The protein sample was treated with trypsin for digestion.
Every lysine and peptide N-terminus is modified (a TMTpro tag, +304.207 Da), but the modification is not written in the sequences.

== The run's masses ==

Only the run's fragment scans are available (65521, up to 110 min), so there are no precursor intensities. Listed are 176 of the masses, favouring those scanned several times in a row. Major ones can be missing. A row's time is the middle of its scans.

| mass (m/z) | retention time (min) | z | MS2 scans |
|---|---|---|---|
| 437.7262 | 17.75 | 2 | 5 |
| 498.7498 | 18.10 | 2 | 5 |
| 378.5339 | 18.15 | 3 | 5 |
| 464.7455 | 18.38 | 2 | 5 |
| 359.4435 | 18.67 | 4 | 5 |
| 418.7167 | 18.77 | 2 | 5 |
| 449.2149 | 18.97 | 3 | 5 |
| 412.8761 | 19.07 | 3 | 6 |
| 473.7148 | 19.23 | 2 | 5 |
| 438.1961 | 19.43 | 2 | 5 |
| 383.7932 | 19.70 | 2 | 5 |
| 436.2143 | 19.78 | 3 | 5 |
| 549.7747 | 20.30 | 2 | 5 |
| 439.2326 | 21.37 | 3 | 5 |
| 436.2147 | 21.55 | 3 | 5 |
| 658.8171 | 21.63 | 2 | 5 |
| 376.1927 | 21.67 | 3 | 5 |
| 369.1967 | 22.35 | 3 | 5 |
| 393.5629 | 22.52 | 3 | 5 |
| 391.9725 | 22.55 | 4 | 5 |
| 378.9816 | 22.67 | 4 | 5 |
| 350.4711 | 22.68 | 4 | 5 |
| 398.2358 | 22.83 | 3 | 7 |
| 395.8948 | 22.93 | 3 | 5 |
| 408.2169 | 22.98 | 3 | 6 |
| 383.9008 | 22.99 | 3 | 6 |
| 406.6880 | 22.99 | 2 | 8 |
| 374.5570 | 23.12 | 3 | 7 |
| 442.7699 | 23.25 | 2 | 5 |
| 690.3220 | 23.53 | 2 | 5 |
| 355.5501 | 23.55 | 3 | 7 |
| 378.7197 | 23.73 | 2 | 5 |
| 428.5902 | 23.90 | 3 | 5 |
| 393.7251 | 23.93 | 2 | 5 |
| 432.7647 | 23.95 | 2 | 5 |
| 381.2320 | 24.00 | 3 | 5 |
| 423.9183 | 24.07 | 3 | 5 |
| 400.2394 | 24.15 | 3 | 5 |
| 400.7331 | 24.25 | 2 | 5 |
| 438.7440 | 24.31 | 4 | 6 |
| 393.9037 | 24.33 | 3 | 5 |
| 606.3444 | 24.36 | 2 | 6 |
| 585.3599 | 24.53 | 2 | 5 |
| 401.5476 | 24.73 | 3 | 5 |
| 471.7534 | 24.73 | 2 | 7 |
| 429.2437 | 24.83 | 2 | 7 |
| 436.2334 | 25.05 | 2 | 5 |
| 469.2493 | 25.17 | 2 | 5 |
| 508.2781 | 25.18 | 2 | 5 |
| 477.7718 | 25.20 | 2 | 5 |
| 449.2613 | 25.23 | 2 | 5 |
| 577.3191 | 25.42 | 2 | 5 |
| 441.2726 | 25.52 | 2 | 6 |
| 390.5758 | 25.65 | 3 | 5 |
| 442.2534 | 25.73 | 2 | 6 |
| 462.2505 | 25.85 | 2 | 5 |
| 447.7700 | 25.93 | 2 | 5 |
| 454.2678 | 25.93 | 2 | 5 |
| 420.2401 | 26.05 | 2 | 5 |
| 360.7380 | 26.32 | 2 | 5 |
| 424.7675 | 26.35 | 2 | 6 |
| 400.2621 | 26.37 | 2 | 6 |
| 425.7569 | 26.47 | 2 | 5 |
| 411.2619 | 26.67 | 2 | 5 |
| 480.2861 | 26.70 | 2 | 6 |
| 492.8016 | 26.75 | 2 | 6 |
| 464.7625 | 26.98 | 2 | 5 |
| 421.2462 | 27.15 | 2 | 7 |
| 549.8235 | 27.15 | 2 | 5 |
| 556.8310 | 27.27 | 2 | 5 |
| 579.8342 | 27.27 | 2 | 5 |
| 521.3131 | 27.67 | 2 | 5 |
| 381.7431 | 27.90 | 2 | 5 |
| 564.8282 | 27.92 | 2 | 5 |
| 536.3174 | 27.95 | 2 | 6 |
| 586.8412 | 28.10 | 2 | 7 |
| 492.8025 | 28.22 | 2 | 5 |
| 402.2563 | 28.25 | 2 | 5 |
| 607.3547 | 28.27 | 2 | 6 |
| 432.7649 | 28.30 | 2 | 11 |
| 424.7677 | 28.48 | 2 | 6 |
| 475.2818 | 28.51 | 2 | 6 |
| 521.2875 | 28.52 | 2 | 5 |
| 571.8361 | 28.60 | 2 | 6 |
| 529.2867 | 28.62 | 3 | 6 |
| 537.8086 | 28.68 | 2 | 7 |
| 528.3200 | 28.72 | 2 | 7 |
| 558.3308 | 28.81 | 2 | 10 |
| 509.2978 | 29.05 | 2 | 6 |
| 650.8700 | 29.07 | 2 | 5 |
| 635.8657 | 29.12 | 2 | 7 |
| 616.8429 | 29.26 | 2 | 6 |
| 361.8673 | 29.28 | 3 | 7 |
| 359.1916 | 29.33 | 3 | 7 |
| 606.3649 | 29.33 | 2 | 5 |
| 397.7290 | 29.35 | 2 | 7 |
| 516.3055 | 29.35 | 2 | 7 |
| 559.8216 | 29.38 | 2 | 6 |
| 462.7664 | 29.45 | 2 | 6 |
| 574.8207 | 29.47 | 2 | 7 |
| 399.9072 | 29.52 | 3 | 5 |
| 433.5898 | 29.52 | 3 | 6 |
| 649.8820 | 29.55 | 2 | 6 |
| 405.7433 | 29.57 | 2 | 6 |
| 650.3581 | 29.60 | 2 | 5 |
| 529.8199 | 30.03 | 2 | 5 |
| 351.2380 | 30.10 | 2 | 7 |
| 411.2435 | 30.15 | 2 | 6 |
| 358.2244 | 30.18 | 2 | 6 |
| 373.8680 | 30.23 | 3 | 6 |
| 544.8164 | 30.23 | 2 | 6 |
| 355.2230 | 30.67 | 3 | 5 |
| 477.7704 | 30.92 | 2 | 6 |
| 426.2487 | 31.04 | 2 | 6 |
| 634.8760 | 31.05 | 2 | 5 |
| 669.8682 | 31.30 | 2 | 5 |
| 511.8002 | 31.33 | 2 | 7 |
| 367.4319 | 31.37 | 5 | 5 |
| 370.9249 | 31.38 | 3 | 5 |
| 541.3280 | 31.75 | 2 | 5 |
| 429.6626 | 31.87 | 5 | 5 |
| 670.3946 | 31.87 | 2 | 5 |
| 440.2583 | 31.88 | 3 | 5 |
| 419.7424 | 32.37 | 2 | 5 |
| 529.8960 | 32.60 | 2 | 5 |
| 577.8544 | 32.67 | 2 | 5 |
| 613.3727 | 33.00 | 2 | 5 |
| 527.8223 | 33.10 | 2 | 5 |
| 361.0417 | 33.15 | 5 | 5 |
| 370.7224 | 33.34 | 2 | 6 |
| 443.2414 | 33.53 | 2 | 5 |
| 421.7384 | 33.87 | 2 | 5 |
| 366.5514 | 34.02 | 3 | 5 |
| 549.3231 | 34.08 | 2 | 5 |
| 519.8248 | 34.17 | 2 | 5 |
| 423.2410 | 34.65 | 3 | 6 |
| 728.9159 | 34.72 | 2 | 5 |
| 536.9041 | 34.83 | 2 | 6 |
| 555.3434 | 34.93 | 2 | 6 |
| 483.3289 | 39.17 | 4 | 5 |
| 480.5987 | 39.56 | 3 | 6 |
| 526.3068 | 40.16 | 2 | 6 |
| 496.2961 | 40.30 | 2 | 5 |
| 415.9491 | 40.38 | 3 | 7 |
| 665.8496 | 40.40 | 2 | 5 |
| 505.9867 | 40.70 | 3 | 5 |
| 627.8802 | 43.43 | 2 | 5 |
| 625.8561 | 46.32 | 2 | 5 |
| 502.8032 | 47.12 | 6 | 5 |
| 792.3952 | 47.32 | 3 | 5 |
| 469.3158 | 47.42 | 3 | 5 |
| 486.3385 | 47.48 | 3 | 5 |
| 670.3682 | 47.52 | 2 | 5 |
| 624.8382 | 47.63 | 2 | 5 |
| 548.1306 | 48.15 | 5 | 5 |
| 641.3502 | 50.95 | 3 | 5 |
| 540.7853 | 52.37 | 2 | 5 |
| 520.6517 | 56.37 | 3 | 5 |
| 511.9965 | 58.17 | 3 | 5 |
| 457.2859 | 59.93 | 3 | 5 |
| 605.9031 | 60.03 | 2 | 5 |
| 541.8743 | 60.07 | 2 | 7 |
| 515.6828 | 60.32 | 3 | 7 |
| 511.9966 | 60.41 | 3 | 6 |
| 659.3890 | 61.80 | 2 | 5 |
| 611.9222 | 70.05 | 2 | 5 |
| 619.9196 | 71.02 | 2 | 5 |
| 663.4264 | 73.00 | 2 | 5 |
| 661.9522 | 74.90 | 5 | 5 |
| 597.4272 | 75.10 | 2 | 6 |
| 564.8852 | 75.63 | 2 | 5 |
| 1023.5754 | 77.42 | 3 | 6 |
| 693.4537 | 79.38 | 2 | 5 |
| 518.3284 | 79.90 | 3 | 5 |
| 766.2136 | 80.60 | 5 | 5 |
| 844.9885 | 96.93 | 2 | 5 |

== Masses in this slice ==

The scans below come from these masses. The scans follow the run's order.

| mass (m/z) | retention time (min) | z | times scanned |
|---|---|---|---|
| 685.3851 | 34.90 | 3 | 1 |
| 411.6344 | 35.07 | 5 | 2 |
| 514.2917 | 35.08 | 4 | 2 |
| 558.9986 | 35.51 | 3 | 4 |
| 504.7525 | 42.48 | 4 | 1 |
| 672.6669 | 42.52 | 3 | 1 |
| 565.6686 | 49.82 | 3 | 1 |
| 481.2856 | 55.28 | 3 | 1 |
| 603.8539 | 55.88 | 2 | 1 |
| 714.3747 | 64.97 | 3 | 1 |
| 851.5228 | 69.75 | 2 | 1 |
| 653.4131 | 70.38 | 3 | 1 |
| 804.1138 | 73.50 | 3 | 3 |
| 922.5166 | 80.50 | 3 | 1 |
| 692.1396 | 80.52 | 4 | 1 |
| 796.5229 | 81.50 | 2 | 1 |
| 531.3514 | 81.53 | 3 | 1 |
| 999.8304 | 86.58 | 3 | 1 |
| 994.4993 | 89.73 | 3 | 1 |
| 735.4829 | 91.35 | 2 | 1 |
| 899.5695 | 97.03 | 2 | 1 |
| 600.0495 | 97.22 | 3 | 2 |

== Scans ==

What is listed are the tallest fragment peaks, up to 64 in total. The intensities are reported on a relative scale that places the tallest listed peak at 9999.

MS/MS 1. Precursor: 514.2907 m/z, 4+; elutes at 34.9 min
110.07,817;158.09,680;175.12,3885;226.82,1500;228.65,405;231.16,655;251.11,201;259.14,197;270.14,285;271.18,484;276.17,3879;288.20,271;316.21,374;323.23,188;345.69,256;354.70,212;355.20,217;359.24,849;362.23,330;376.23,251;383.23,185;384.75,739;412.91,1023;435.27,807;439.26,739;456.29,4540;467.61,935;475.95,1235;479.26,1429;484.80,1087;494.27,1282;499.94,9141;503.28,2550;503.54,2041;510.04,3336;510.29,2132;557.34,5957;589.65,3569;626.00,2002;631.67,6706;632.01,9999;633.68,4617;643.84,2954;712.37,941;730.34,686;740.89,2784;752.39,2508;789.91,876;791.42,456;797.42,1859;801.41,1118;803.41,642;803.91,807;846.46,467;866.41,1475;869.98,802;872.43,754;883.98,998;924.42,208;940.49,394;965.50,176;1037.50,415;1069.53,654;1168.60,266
Sequences that fit:
* RIGHTVEREDTPAIR (confidence 0.99)
Ions assigned: 175.12 [y1]; 288.20 [y2]; 359.24 [y3]; 456.29 [y4]; 228.65 [y4 2+]; 557.34 [y5]; 801.41 [y7]; 479.26 [y8 2+]; 643.84 [y11 2+]; 712.37 [y12 2+]; 740.89 [y13 2+]; 797.42 [y14 2+]; 231.16 [b1 2+]; 316.21 [b3 2+]; 384.75 [b4 2+]; 435.27 [b5 2+]; 484.80 [b6 2+]; 499.94 [b10 3+]; 883.98 [b13 2+]; 589.65 [b13 3+]; 158.09 [y1-NH3]; 271.18 [y2-NH3]; 439.26 [y4-NH3]; 940.49 [y8-NH3]; 1069.53 [y9-NH3]; 1168.60 [y10-NH3]; 376.23 [b4-NH3 2+]; 791.42 [b11-NH3 2+]; 510.04 [prec-NH3 4+]; 270.14 [internal-TPA]; 383.23 [internal-TPAI]; 110.07 [imm H]; 510.29 [prec-NH3 4+ M+1]

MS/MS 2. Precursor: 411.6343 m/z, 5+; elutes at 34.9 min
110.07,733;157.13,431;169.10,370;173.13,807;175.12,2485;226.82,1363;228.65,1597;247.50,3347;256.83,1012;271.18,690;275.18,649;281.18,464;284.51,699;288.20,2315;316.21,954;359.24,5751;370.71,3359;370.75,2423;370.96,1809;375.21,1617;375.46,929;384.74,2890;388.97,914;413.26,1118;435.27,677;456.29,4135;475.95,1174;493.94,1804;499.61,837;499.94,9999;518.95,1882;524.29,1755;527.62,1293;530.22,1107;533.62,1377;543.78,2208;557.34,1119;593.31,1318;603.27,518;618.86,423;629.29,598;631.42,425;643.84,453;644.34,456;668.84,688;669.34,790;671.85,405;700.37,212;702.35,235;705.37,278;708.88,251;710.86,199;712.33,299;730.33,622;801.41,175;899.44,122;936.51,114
The same neutral mass as scan 1, in a different charge state and at about the same time. The peaks in common include scan 1's y1, y2, y3, y4, y4 2+, y5, y7 and y11 2+.
Sequences that fit:
* RIGHTVEREDTPAIR (confidence 0.99)
Ions assigned: 175.12 [y1]; 288.20 [y2]; 359.24 [y3]; 456.29 [y4]; 228.65 [y4 2+]; 557.34 [y5]; 801.41 [y7]; 543.78 [y9 2+]; 593.31 [y10 2+]; 643.84 [y11 2+]; 631.42 [b3]; 316.21 [b3 2+]; 384.74 [b4 2+]; 256.83 [b4 3+]; 435.27 [b5 2+]; 499.94 [b10 3+]; 533.62 [b11 3+]; 271.18 [y2-NH3]; 618.86 [b8-NH3 2+]; 169.10 [internal-PA]; 530.22 [internal-ERED]; 110.07 [imm H]; 644.34 [y11 2+ M+1]

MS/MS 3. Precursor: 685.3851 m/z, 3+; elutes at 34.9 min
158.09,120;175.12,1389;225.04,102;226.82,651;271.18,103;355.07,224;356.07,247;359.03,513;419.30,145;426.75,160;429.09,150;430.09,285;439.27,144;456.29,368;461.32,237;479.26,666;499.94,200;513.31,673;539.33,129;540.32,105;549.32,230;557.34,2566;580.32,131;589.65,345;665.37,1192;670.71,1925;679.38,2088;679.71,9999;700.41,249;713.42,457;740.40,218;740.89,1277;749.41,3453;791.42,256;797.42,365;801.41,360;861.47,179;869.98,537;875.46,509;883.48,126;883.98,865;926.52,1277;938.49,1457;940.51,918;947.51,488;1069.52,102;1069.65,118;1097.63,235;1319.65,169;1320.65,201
Same neutral mass as scan 1, at another charge and at about the same time. Recurring here: scan 1's b13 2+, y1, y4, y5, y7, y8 2+ and y14 2+.
Sequences that fit:
* RIGHTVEREDTPAIR (confidence 0.99)
Ions assigned: 175.12 [y1]; 456.29 [y4]; 557.34 [y5]; 801.41 [y7]; 479.26 [y8 2+]; 797.42 [y14 2+]; 461.32 [b1]; 1097.63 [b7]; 549.32 [b7 2+]; 749.41 [b10 2+]; 883.98 [b13 2+]; 940.51 [b14 2+]; 158.09 [y1-NH3]; 271.18 [y2-NH3]; 439.27 [y4-NH3]; 539.33 [y5-H2O]; 540.32 [y5-NH3]; 1069.52 [y9-NH3]; 426.75 [b5-NH3 2+]; 740.40 [b10-H2O 2+]; 791.42 [b11-NH3 2+]; 875.46 [b13-NH3 2+]; 1069.65 [a7]; 679.38 [prec-H2O 3+]; 679.71 [prec-NH3 3+]

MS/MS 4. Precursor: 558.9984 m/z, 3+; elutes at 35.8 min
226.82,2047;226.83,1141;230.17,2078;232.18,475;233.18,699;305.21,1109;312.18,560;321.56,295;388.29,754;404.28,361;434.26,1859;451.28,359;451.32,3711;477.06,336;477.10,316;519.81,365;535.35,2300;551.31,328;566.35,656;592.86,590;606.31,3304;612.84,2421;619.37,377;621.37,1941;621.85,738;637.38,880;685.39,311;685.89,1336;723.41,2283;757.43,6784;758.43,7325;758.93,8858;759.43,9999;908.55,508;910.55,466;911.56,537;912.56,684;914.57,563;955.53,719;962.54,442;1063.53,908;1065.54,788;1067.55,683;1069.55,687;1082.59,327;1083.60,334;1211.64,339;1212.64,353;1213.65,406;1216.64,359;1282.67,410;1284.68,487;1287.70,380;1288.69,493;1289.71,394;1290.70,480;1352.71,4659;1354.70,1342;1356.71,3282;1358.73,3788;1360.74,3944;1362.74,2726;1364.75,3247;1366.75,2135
Sequences that fit:
* EGDKADK (confidence 0.98)
Ions assigned: 451.32 [y1]; 566.35 [y2]; 637.38 [y3]; 535.35 [y4 2+]; 592.86 [y5 2+]; 621.37 [y6 2+]; 434.26 [b1]; 606.31 [b3]; 519.81 [b4 2+]; 612.84 [b6 2+]; 619.37 [y3-H2O]; 305.21 [cleaved tag]

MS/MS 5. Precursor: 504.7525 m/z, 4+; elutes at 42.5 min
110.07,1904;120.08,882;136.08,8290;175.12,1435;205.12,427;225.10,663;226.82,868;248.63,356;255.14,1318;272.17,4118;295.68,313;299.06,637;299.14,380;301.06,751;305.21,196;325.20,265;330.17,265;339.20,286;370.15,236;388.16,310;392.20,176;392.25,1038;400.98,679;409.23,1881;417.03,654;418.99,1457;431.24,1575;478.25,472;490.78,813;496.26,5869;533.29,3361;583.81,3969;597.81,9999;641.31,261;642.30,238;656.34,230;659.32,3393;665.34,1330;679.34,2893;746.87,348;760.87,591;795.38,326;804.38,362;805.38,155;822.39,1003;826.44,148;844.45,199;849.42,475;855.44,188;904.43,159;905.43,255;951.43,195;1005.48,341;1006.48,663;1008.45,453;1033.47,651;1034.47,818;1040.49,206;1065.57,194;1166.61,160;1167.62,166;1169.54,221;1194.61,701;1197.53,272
Sequences that fit:
* ERSPSFGEYYSHPR (confidence 0.99)
Ions assigned: 175.12 [y1]; 272.17 [y2]; 409.23 [y3]; 205.12 [y3 2+]; 496.26 [y4]; 248.63 [y4 2+]; 659.32 [y5]; 330.17 [y5 2+]; 822.39 [y6]; 951.43 [y7]; 1008.45 [y8]; 295.68 [b2 2+]; 339.20 [b3 2+]; 431.24 [b5 2+]; 1065.57 [b7]; 533.29 [b7 2+]; 1194.61 [b8]; 597.81 [b8 2+]; 679.34 [b9 2+]; 760.87 [b10 2+]; 804.38 [b11 2+]; 255.14 [y2-NH3]; 392.20 [y3-NH3]; 478.25 [y4-H2O]; 641.31 [y5-H2O]; 642.30 [y5-NH3]; 844.45 [b5-NH3]; 795.38 [b11-H2O 2+]; 1166.61 [a8]; 225.10 [internal-SH]; 370.15 [internal-YSH-H2O]; 388.16 [internal-YSH]; 110.07 [imm H]; 120.08 [imm F]; 136.08 [imm Y]; 305.21 [cleaved tag]; 1167.62 [a8 M+1]

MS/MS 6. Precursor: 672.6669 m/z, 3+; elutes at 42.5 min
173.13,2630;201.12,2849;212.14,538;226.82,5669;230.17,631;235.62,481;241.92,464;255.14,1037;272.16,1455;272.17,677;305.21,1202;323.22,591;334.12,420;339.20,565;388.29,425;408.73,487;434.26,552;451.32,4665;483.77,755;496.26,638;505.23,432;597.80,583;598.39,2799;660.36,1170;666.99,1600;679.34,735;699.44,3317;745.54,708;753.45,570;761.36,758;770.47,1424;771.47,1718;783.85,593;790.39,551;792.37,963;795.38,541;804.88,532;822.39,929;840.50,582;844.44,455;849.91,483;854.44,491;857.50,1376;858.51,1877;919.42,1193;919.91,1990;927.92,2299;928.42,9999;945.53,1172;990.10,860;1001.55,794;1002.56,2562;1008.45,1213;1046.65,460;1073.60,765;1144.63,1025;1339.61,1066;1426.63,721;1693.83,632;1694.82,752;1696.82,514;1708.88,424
The same neutral mass as scan 5, at another charge and at about the same time. The peaks in common include that scan's b3 2+, b8 2+, b9 2+, y2, y4, y6 and y8.
Sequences that fit:
* ERSPSFGEYYSHPR (confidence 0.99)
Ions assigned: 272.17 [y2]; 496.26 [y4]; 822.39 [y6]; 1008.45 [y8]; 1339.61 [y11]; 1426.63 [y12]; 434.26 [b1]; 339.20 [b3 2+]; 597.80 [b8 2+]; 679.34 [b9 2+]; 255.14 [y2-NH3]; 660.36 [b3-NH3]; 844.44 [b5-NH3]; 795.38 [b11-H2O 2+]; 666.99 [prec-NH3 3+]; 305.21 [cleaved tag]

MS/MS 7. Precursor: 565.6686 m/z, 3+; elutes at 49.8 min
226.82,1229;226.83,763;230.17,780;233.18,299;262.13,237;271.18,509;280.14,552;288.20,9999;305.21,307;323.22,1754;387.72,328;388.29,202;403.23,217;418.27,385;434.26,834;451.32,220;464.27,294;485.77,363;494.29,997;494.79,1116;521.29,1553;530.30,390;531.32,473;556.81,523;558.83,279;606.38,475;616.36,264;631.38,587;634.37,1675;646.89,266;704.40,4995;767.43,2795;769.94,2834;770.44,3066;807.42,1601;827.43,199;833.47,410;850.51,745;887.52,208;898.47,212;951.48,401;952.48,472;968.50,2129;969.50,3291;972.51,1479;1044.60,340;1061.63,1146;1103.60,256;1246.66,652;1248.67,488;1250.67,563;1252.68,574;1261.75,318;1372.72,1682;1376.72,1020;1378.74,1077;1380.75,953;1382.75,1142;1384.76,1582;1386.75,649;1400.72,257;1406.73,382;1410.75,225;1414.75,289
Sequences that fit:
* ESLPEKDLR (confidence 0.99)
Ions assigned: 288.20 [y2]; 403.23 [y3]; 418.27 [y4 2+]; 1061.63 [y6]; 531.32 [y6 2+]; 1261.75 [y8]; 631.38 [y8 2+]; 434.26 [b1]; 521.29 [b2]; 634.37 [b3]; 646.89 [b6 2+]; 704.40 [b7 2+]; 271.18 [y2-NH3]; 1044.60 [y6-NH3]; 616.36 [b3-H2O]; 606.38 [a3]; 887.52 [internal-PEKDL]; 305.21 [cleaved tag]

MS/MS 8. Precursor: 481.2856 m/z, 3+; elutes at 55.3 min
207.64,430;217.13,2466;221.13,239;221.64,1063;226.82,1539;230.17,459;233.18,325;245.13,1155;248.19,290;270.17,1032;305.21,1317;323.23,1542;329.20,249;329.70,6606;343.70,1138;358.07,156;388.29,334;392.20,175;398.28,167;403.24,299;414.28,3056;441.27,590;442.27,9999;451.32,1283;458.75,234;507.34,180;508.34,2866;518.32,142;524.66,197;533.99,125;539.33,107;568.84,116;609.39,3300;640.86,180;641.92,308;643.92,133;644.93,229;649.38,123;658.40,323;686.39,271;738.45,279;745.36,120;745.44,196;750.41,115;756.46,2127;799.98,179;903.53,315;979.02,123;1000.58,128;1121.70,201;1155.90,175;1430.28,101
Sequences that fit:
* HPFFTGK (confidence 0.99)
Ions assigned: 451.32 [y1]; 508.34 [y2]; 609.39 [y3]; 756.46 [y4]; 903.53 [y5]; 1000.58 [y6]; 442.27 [b1]; 221.64 [b1 2+]; 539.33 [b2]; 270.17 [b2 2+]; 686.39 [b3]; 343.70 [b3 2+]; 738.45 [y4-H2O]; 458.75 [b5-H2O 2+]; 414.28 [a1]; 658.40 [a3]; 217.13 [internal-PF-CO]; 245.13 [internal-PF]; 392.20 [internal-PFF]; 305.21 [cleaved tag]

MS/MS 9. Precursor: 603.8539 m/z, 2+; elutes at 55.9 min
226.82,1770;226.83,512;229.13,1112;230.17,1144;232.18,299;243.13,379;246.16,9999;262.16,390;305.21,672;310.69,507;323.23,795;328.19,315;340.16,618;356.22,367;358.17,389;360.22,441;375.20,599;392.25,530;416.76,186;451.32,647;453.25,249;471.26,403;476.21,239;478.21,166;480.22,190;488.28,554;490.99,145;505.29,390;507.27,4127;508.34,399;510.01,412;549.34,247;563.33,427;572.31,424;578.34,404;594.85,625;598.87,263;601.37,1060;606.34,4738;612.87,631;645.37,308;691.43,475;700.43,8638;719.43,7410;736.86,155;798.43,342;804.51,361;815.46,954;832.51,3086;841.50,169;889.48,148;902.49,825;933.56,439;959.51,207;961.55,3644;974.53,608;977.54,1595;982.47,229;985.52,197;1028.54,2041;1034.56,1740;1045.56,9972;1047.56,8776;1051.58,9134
Sequences that fit:
* SDVLLEAR (confidence 0.99)
Ions assigned: 246.16 [y2]; 375.20 [y3]; 488.28 [y4]; 601.37 [y5]; 700.43 [y6]; 815.46 [y7]; 392.25 [b1]; 507.27 [b2]; 606.34 [b3]; 719.43 [b4]; 832.51 [b5]; 961.55 [b6]; 229.13 [y2-NH3]; 358.17 [y3-NH3]; 471.26 [y4-NH3]; 798.43 [y7-NH3]; 578.34 [a3]; 691.43 [a4]; 804.51 [a5]; 933.56 [a6]; 594.85 [prec-H2O 2+]; 243.13 [internal-LE]; 328.19 [internal-DVL]; 356.22 [internal-LLE]; 305.21 [cleaved tag]

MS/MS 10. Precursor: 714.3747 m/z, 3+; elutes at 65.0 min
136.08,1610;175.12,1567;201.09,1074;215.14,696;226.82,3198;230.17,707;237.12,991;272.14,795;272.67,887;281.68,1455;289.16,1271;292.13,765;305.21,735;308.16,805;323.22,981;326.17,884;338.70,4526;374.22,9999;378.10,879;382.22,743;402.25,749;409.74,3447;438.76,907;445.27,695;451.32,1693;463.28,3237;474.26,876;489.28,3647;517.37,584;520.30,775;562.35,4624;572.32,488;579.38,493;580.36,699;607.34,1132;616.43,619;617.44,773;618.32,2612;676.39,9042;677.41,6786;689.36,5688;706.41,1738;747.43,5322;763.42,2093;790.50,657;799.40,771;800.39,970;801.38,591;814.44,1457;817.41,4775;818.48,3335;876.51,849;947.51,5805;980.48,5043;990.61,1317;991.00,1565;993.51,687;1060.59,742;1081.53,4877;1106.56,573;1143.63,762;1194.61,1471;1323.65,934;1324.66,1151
Sequences that fit:
* GTVNAAELTYQAESINR (confidence 0.99)
Ions assigned: 175.12 [y1]; 289.16 [y2]; 402.25 [y3]; 489.28 [y4]; 618.32 [y5]; 689.36 [y6]; 817.41 [y7]; 980.48 [y8]; 1081.53 [y9]; 1194.61 [y10]; 1323.65 [y11]; 463.28 [b2]; 562.35 [b3]; 676.39 [b4]; 747.43 [b5]; 947.51 [b7]; 1060.59 [b8]; 272.14 [y2-NH3]; 799.40 [y7-H2O]; 800.39 [y7-NH3]; 445.27 [b2-H2O]; 1143.63 [b9-H2O]; 201.09 [internal-AE]; 215.14 [internal-LT]; 292.13 [internal-YQ]; 136.08 [imm Y]; 305.21 [cleaved tag]; 1324.66 [y11 M+1]
Likely interfering peptide: SGASVGIDDM(ox)VIPEK/3 at m/z 714.72, with 451.32 [y1]; 520.30 [b3]; 580.36 [y2]; 607.34 [b4]; 677.41 [y3]; 706.41 [b5]; 763.42 [b6]; 790.50 [y4]; 876.51 [b7]; 1106.56 [b9]

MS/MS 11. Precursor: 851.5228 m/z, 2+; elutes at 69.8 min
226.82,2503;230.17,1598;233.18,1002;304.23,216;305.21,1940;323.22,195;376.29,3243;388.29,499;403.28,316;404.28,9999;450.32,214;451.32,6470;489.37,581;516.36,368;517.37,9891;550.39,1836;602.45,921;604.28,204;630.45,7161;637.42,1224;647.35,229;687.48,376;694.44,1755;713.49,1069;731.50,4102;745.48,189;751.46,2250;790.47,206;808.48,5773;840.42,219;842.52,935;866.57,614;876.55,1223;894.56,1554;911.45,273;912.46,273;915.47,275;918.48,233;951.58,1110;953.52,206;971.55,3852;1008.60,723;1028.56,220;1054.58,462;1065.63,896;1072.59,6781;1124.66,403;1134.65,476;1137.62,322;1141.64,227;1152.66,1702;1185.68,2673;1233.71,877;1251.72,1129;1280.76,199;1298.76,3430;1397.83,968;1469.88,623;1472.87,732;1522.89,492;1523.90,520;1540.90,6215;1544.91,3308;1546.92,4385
Sequences that fit:
* VLITYGGGSVK (confidence 0.99)
Ions assigned: 451.32 [y1]; 550.39 [y2]; 637.42 [y3]; 694.44 [y4]; 751.46 [y5]; 808.48 [y6]; 971.55 [y7]; 1072.59 [y8]; 1185.68 [y9]; 1298.76 [y10]; 404.28 [b1]; 517.37 [b2]; 630.45 [b3]; 731.50 [b4]; 894.56 [b5]; 951.58 [b6]; 1008.60 [b7]; 1065.63 [b8]; 1152.66 [b9]; 1251.72 [b10]; 790.47 [y6-H2O]; 1054.58 [y8-H2O]; 1280.76 [y10-H2O]; 713.49 [b4-H2O]; 876.55 [b5-H2O]; 1134.65 [b9-H2O]; 1233.71 [b10-H2O]; 376.29 [a1]; 489.37 [a2]; 602.45 [a3]; 866.57 [a5]; 1124.66 [a9]; 842.52 [prec-H2O 2+]; 305.21 [cleaved tag]

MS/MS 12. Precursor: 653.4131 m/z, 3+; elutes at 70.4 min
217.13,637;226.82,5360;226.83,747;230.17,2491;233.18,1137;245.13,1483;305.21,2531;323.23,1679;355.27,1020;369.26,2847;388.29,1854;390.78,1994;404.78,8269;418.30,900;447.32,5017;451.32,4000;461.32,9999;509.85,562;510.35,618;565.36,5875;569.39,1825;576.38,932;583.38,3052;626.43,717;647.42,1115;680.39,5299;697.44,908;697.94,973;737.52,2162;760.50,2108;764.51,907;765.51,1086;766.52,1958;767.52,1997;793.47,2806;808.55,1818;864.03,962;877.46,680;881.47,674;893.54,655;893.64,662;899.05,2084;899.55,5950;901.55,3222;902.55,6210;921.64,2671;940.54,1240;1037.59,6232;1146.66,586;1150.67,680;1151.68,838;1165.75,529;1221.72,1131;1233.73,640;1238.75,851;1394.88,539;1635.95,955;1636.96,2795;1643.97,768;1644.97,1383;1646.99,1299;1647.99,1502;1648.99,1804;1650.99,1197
Sequences that fit:
* KALPFIDNK (confidence 0.99)
Ions assigned: 451.32 [y1]; 565.36 [y2]; 680.39 [y3]; 793.47 [y4]; 940.54 [y5]; 1037.59 [y6]; 1150.67 [y7]; 1221.72 [y8]; 737.52 [b1]; 369.26 [b1 2+]; 808.55 [b2]; 404.78 [b2 2+]; 921.64 [b3]; 461.32 [b3 2+]; 509.85 [b4 2+]; 1165.75 [b5]; 583.38 [b5 2+]; 697.44 [b7 2+]; 893.64 [a3]; 217.13 [internal-PF-CO]; 245.13 [internal-PF]; 305.21 [cleaved tag]; 510.35 [b4 2+ M+1]; 697.94 [b7 2+ M+1]; 1151.68 [y7 M+1]

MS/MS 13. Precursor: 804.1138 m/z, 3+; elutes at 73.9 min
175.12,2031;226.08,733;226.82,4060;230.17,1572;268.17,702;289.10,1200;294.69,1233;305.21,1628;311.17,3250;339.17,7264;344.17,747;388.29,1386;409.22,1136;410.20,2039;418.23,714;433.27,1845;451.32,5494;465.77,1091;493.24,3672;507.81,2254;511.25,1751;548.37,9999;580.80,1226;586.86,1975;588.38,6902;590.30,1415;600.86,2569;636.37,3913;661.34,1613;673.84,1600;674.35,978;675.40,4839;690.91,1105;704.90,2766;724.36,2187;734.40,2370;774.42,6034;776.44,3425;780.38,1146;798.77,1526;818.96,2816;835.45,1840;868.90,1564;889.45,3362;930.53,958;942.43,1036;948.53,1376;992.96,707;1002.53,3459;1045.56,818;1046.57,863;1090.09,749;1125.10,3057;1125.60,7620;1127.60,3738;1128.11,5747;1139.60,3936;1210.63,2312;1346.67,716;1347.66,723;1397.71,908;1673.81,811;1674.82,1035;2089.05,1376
Sequences that fit:
* KYNWAHLDIAGTAWR (confidence 0.99)
Ions assigned: 175.12 [y1]; 590.30 [y5]; 661.34 [y6]; 774.42 [y7]; 889.45 [y8]; 1002.53 [y9]; 1139.60 [y10]; 1210.63 [y11]; 1673.81 [y14]; 507.81 [b3 2+]; 600.86 [b4 2+]; 636.37 [b5 2+]; 704.90 [b6 2+]; 818.96 [b8 2+]; 344.17 [y2-NH3]; 930.53 [b11-H2O 2+]; 305.21 [cleaved tag]; 1674.82 [y14 M+1]

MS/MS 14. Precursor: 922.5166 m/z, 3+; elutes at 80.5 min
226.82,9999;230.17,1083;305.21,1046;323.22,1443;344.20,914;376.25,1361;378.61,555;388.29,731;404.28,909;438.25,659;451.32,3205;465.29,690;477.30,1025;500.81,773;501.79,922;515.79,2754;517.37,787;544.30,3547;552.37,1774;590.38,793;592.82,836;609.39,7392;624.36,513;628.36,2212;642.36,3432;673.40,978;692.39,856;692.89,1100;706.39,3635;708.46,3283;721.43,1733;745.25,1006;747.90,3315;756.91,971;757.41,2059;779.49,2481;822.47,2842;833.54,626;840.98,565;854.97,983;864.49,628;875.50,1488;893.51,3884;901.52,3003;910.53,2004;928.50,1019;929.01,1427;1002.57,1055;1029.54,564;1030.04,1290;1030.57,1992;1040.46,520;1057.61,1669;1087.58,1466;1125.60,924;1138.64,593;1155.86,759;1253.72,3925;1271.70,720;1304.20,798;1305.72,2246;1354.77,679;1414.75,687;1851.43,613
Sequences that fit:
* ATLMTAHGPVQTPVFMAVGTK (confidence 0.99)
Ions assigned: 451.32 [y1]; 552.37 [y2]; 609.39 [y3]; 708.46 [y4]; 779.49 [y5]; 910.53 [y6]; 1057.61 [y7]; 1253.72 [y9]; 1354.77 [y10]; 376.25 [b1]; 477.30 [b2]; 590.38 [b3]; 721.43 [b4]; 822.47 [b5]; 893.51 [b6]; 1030.57 [b7]; 515.79 [b7 2+]; 1087.58 [b8]; 544.30 [b8 2+]; 592.82 [b9 2+]; 642.36 [b10 2+]; 706.39 [b11 2+]; 756.91 [b12 2+]; 854.97 [b14 2+]; 928.50 [b15 2+]; 1029.54 [b17 2+]; 875.50 [b6-H2O]; 747.90 [b12-H2O 2+]; 1002.57 [a7]; 344.20 [internal-PVF]; 305.21 [cleaved tag]; 929.01 [b15 2+ M+1]; 1030.04 [b17 2+ M+1]

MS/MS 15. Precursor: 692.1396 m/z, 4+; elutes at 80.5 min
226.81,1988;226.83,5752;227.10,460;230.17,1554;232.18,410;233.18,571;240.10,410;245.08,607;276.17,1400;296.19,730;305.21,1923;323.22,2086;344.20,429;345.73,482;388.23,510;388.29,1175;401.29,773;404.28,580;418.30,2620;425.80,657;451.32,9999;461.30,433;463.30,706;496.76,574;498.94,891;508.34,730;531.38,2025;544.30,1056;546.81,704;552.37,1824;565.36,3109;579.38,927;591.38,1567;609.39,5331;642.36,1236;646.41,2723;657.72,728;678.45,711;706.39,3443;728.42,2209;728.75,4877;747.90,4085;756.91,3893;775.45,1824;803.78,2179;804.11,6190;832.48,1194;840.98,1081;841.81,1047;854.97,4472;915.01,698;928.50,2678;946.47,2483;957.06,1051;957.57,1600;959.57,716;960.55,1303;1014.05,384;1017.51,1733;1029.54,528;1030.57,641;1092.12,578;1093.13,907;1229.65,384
Same neutral mass as scan 14, in a different charge state and at about the same time. Shared peaks include that scan's b11 2+, b12 2+, b14 2+, b15 2+, b17 2+, y1, y2 and y3.
Sequences that fit:
* ATLMTAHGPVQTPVFMAVGTK (confidence 0.99)
Ions assigned: 451.32 [y1]; 552.37 [y2]; 609.39 [y3]; 1030.57 [b7]; 544.30 [b8 2+]; 642.36 [b10 2+]; 706.39 [b11 2+]; 756.91 [b12 2+]; 854.97 [b14 2+]; 928.50 [b15 2+]; 1029.54 [b17 2+]; 591.38 [y3-H2O]; 296.19 [y3-H2O 2+]; 345.73 [y4-H2O 2+]; 1014.05 [y17-H2O 2+]; 747.90 [b12-H2O 2+]; 344.20 [internal-PVF]; 305.21 [cleaved tag]

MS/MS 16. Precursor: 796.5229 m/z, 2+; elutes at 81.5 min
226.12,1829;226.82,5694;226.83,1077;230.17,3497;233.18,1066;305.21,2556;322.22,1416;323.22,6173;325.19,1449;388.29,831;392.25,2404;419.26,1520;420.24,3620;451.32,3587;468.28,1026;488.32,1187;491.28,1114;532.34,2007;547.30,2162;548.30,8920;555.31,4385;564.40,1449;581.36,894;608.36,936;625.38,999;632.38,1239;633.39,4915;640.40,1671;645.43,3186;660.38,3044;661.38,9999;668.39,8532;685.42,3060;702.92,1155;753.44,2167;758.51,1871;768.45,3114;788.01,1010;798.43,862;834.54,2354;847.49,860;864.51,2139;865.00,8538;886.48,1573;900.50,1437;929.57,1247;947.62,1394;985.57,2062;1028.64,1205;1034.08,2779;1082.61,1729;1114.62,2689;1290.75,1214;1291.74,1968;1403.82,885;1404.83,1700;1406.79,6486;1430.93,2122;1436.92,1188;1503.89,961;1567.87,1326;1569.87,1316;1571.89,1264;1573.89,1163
Sequences that fit:
* NLLIGNVIK (confidence 0.90)
Ions assigned: 451.32 [y1]; 564.40 [y2]; 834.54 [y5]; 947.62 [y6]; 419.26 [b1]; 532.34 [b2]; 645.43 [b3]; 758.51 [b4]; 929.57 [b6]; 1028.64 [b7]; 788.01 [prec-NH3 2+]; 305.21 [cleaved tag]

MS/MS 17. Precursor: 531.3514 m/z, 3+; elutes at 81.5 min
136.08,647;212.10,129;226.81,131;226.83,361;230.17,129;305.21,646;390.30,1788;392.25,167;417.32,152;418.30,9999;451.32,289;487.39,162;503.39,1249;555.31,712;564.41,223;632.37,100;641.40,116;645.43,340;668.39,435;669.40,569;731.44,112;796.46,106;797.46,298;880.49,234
The same neutral mass as scan 16, at another charge and at about the same time. The peaks in common include scan 16's b3, y1 and y2.
Sequences that fit:
* NLLIGNVIK (confidence 0.90)
Ions assigned: 451.32 [y1]; 564.41 [y2]; 645.43 [b3]; 305.21 [cleaved tag]

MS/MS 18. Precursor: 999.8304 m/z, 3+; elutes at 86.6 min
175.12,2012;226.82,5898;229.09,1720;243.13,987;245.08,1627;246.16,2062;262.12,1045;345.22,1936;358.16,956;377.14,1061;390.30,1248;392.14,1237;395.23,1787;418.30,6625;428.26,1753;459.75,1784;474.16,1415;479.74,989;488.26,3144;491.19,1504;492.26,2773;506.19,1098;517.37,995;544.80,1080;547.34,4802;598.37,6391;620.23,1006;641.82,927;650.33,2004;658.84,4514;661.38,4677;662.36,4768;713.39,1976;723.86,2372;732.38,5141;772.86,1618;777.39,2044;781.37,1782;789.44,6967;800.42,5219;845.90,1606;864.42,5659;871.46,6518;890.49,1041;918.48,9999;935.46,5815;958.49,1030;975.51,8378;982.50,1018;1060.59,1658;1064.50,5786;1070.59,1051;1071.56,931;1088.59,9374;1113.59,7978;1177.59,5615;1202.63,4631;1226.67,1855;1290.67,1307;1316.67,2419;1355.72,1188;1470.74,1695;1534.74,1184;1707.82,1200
Sequences that fit:
* IENQEGLNNFDEILEASDGIM(ox)VAR (confidence 0.99)
Ions assigned: 175.12 [y1]; 246.16 [y2]; 345.22 [y3]; 492.26 [y4]; 662.36 [y6]; 777.39 [y7]; 864.42 [y8]; 935.46 [y9]; 1064.50 [y10]; 1177.59 [y11]; 1290.67 [y12]; 1534.74 [y14]; 418.30 [b1]; 547.34 [b2]; 661.38 [b3]; 789.44 [b4]; 918.48 [b5]; 975.51 [b6]; 1088.59 [b7]; 1202.63 [b8]; 1316.67 [b9]; 1707.82 [b12]; 428.26 [y4-CH4SO]; 598.37 [y6-CH4SO]; 713.39 [y7-CH4SO]; 800.42 [y8-CH4SO]; 871.46 [y9-CH4SO]; 1113.59 [y11-CH4SO]; 1226.67 [y12-CH4SO]; 1355.72 [y13-CH4SO]; 1470.74 [y14-CH4SO]; 958.49 [b6-NH3]; 1070.59 [b7-H2O]; 1071.56 [b7-NH3]; 390.30 [a1]; 890.49 [a5]; 1060.59 [a7]; 229.09 [internal-NN]; 243.13 [internal-EI]; 245.08 [internal-DE]; 262.12 [internal-NF]; 358.16 [internal-DEI]; 377.14 [internal-NFD]; 392.14 [internal-FDE]; 491.19 [internal-NNFD]; 506.19 [internal-NFDE]

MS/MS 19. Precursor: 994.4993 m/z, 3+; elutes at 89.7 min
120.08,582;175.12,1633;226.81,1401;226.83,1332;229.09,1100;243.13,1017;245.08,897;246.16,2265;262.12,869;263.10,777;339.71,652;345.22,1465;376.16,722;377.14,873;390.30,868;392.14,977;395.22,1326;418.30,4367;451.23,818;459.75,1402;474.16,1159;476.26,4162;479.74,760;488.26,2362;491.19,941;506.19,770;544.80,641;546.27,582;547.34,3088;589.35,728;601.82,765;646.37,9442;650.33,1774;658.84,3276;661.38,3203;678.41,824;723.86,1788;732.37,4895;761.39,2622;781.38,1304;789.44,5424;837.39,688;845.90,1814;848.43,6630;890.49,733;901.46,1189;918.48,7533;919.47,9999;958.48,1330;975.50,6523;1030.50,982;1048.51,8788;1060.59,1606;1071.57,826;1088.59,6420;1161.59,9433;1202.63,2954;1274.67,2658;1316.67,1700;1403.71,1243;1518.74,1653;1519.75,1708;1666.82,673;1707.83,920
Compared with scan 18, the neutral mass is about 15.99 Da lighter. Shared peaks include that scan's b5, b6, b7, b8, b9, y1, y2 and y3. Moved by the same mass: scan 18's y4 to 476.26, y6 to 646.37, y8 to 848.43, y9 to 919.47, y10 to 1048.51.
Sequences that fit:
* IENQEGLNNFDEILEASDGIMVAR (confidence 0.99)
Ions assigned: 175.12 [y1]; 246.16 [y2]; 345.22 [y3]; 476.26 [y4]; 589.35 [y5]; 646.37 [y6]; 848.43 [y8]; 919.47 [y9]; 1048.51 [y10]; 1161.59 [y11]; 1274.67 [y12]; 1403.71 [y13]; 1518.74 [y14]; 418.30 [b1]; 547.34 [b2]; 661.38 [b3]; 789.44 [b4]; 918.48 [b5]; 975.50 [b6]; 1088.59 [b7]; 1202.63 [b8]; 1316.67 [b9]; 451.23 [y9-H2O 2+]; 1030.50 [y10-H2O]; 901.46 [b5-NH3]; 958.48 [b6-NH3]; 1071.57 [b7-NH3]; 390.30 [a1]; 890.49 [a5]; 1060.59 [a7]; 229.09 [internal-NN]; 243.13 [internal-EI]; 245.08 [internal-DE]; 262.12 [internal-NF]; 263.10 [internal-FD]; 376.16 [internal-NNF]; 377.14 [internal-NFD]; 392.14 [internal-FDE]; 491.19 [internal-NNFD]; 506.19 [internal-NFDE]; 120.08 [imm F]; 1519.75 [y14 M+1]

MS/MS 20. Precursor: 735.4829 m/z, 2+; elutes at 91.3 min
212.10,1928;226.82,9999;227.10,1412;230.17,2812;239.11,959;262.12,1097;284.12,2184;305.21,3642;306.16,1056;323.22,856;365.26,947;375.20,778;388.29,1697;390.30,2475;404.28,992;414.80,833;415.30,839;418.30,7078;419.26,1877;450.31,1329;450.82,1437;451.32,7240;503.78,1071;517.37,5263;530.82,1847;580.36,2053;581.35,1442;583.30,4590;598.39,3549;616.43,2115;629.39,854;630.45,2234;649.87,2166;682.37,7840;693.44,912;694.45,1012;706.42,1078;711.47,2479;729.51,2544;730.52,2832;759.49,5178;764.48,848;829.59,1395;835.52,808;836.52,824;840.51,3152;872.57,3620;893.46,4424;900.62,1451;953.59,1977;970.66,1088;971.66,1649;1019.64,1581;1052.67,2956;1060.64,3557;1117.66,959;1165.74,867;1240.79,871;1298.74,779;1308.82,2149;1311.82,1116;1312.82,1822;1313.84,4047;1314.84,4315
Sequences that fit:
* IVLELFK (confidence 0.99)
Ions assigned: 451.32 [y1]; 598.39 [y2]; 711.47 [y3]; 840.51 [y4]; 953.59 [y5]; 1052.67 [y6]; 418.30 [b1]; 517.37 [b2]; 630.45 [b3]; 759.49 [b4]; 872.57 [b5]; 1019.64 [b6]; 581.35 [y2-NH3]; 694.45 [y3-NH3]; 390.30 [a1]; 305.21 [cleaved tag]
Likely interfering peptide: VLVLVAAPEGIAALEK/3 at m/z 734.46, with 580.36 [y2]; 616.43 [b3]; 693.44 [y3]; 729.51 [b4]; 764.48 [y4]; 835.52 [y5]; 970.66 [b7]

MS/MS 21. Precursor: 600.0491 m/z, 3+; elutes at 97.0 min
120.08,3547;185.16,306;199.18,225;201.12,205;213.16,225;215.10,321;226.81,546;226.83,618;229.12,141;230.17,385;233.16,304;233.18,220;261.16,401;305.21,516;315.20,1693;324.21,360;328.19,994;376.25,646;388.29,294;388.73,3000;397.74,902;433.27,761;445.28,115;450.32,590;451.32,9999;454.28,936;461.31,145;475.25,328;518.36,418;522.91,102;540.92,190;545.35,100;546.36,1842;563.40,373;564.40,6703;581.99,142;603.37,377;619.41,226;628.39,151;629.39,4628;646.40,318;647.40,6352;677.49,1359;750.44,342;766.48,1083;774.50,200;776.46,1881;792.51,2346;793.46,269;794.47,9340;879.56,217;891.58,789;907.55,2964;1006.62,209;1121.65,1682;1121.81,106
Sequences that fit:
* AGLTFLVDLIK (confidence 0.99)
Ions assigned: 451.32 [y1]; 564.40 [y2]; 677.49 [y3]; 792.51 [y4]; 891.58 [y5]; 376.25 [b1]; 433.27 [b2]; 546.36 [b3]; 647.40 [b4]; 794.47 [b5]; 907.55 [b6]; 1006.62 [b7]; 1121.65 [b8]; 774.50 [y4-H2O]; 629.39 [b4-H2O]; 776.46 [b5-H2O]; 518.36 [a3]; 619.41 [a4]; 766.48 [a5]; 879.56 [a6]; 185.16 [internal-LV-CO]; 201.12 [internal-DL-CO]; 213.16 [internal-LV]; 215.10 [internal-VD]; 229.12 [internal-DL]; 233.16 [internal-FL-CO]; 261.16 [internal-FL]; 328.19 [internal-LVD]; 475.25 [internal-FLVD]; 120.08 [imm F]; 305.21 [cleaved tag]

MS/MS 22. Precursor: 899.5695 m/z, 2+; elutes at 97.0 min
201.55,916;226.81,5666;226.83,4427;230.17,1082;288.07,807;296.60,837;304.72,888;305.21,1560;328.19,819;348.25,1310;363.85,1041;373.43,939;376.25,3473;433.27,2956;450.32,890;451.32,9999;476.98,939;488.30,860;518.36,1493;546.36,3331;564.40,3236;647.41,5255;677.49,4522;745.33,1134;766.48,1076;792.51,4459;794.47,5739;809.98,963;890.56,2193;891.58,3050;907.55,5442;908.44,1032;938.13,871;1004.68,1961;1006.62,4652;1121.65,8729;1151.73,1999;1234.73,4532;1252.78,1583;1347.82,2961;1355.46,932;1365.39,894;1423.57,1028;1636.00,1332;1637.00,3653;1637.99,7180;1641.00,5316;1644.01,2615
Same neutral mass as scan 21, at another charge and at about the same time. The peaks in common include that scan's b6, b7, b8, y1, y2, y3, y4 and y5.
Sequences that fit:
* AGLTFLVDLIK (confidence 0.99)
Ions assigned: 451.32 [y1]; 564.40 [y2]; 677.49 [y3]; 792.51 [y4]; 891.58 [y5]; 1151.73 [y7]; 1252.78 [y8]; 376.25 [b1]; 433.27 [b2]; 546.36 [b3]; 647.41 [b4]; 794.47 [b5]; 907.55 [b6]; 1006.62 [b7]; 1121.65 [b8]; 1234.73 [b9]; 1347.82 [b10]; 348.25 [a1]; 518.36 [a3]; 766.48 [a5]; 890.56 [prec-H2O 2+]; 328.19 [internal-LVD]; 305.21 [cleaved tag]

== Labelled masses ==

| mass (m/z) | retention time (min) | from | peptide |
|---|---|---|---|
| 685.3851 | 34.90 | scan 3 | RIGHTVEREDTPAIR |
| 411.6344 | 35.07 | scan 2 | RIGHTVEREDTPAIR |
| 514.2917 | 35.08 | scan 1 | RIGHTVEREDTPAIR |
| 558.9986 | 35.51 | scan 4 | EGDKADK |
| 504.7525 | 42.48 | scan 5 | ERSPSFGEYYSHPR |
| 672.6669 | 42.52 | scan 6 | ERSPSFGEYYSHPR |
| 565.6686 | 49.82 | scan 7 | ESLPEKDLR |
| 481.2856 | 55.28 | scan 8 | HPFFTGK |
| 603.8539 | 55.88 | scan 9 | SDVLLEAR |
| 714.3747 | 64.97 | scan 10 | GTVNAAELTYQAESINR |
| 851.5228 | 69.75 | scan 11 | VLITYGGGSVK |
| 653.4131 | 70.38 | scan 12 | KALPFIDNK |
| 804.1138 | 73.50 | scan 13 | KYNWAHLDIAGTAWR |
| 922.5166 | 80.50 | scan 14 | ATLMTAHGPVQTPVFMAVGTK |
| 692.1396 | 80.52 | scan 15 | ATLMTAHGPVQTPVFMAVGTK |
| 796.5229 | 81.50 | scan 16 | NLLIGNVIK |
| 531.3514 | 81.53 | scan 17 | NLLIGNVIK |
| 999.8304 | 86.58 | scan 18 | IENQEGLNNFDEILEASDGIM(ox)VAR |
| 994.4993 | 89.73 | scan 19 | IENQEGLNNFDEILEASDGIMVAR |
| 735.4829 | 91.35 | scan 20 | IVLELFK |
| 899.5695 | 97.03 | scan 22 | AGLTFLVDLIK |
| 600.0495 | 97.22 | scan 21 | AGLTFLVDLIK |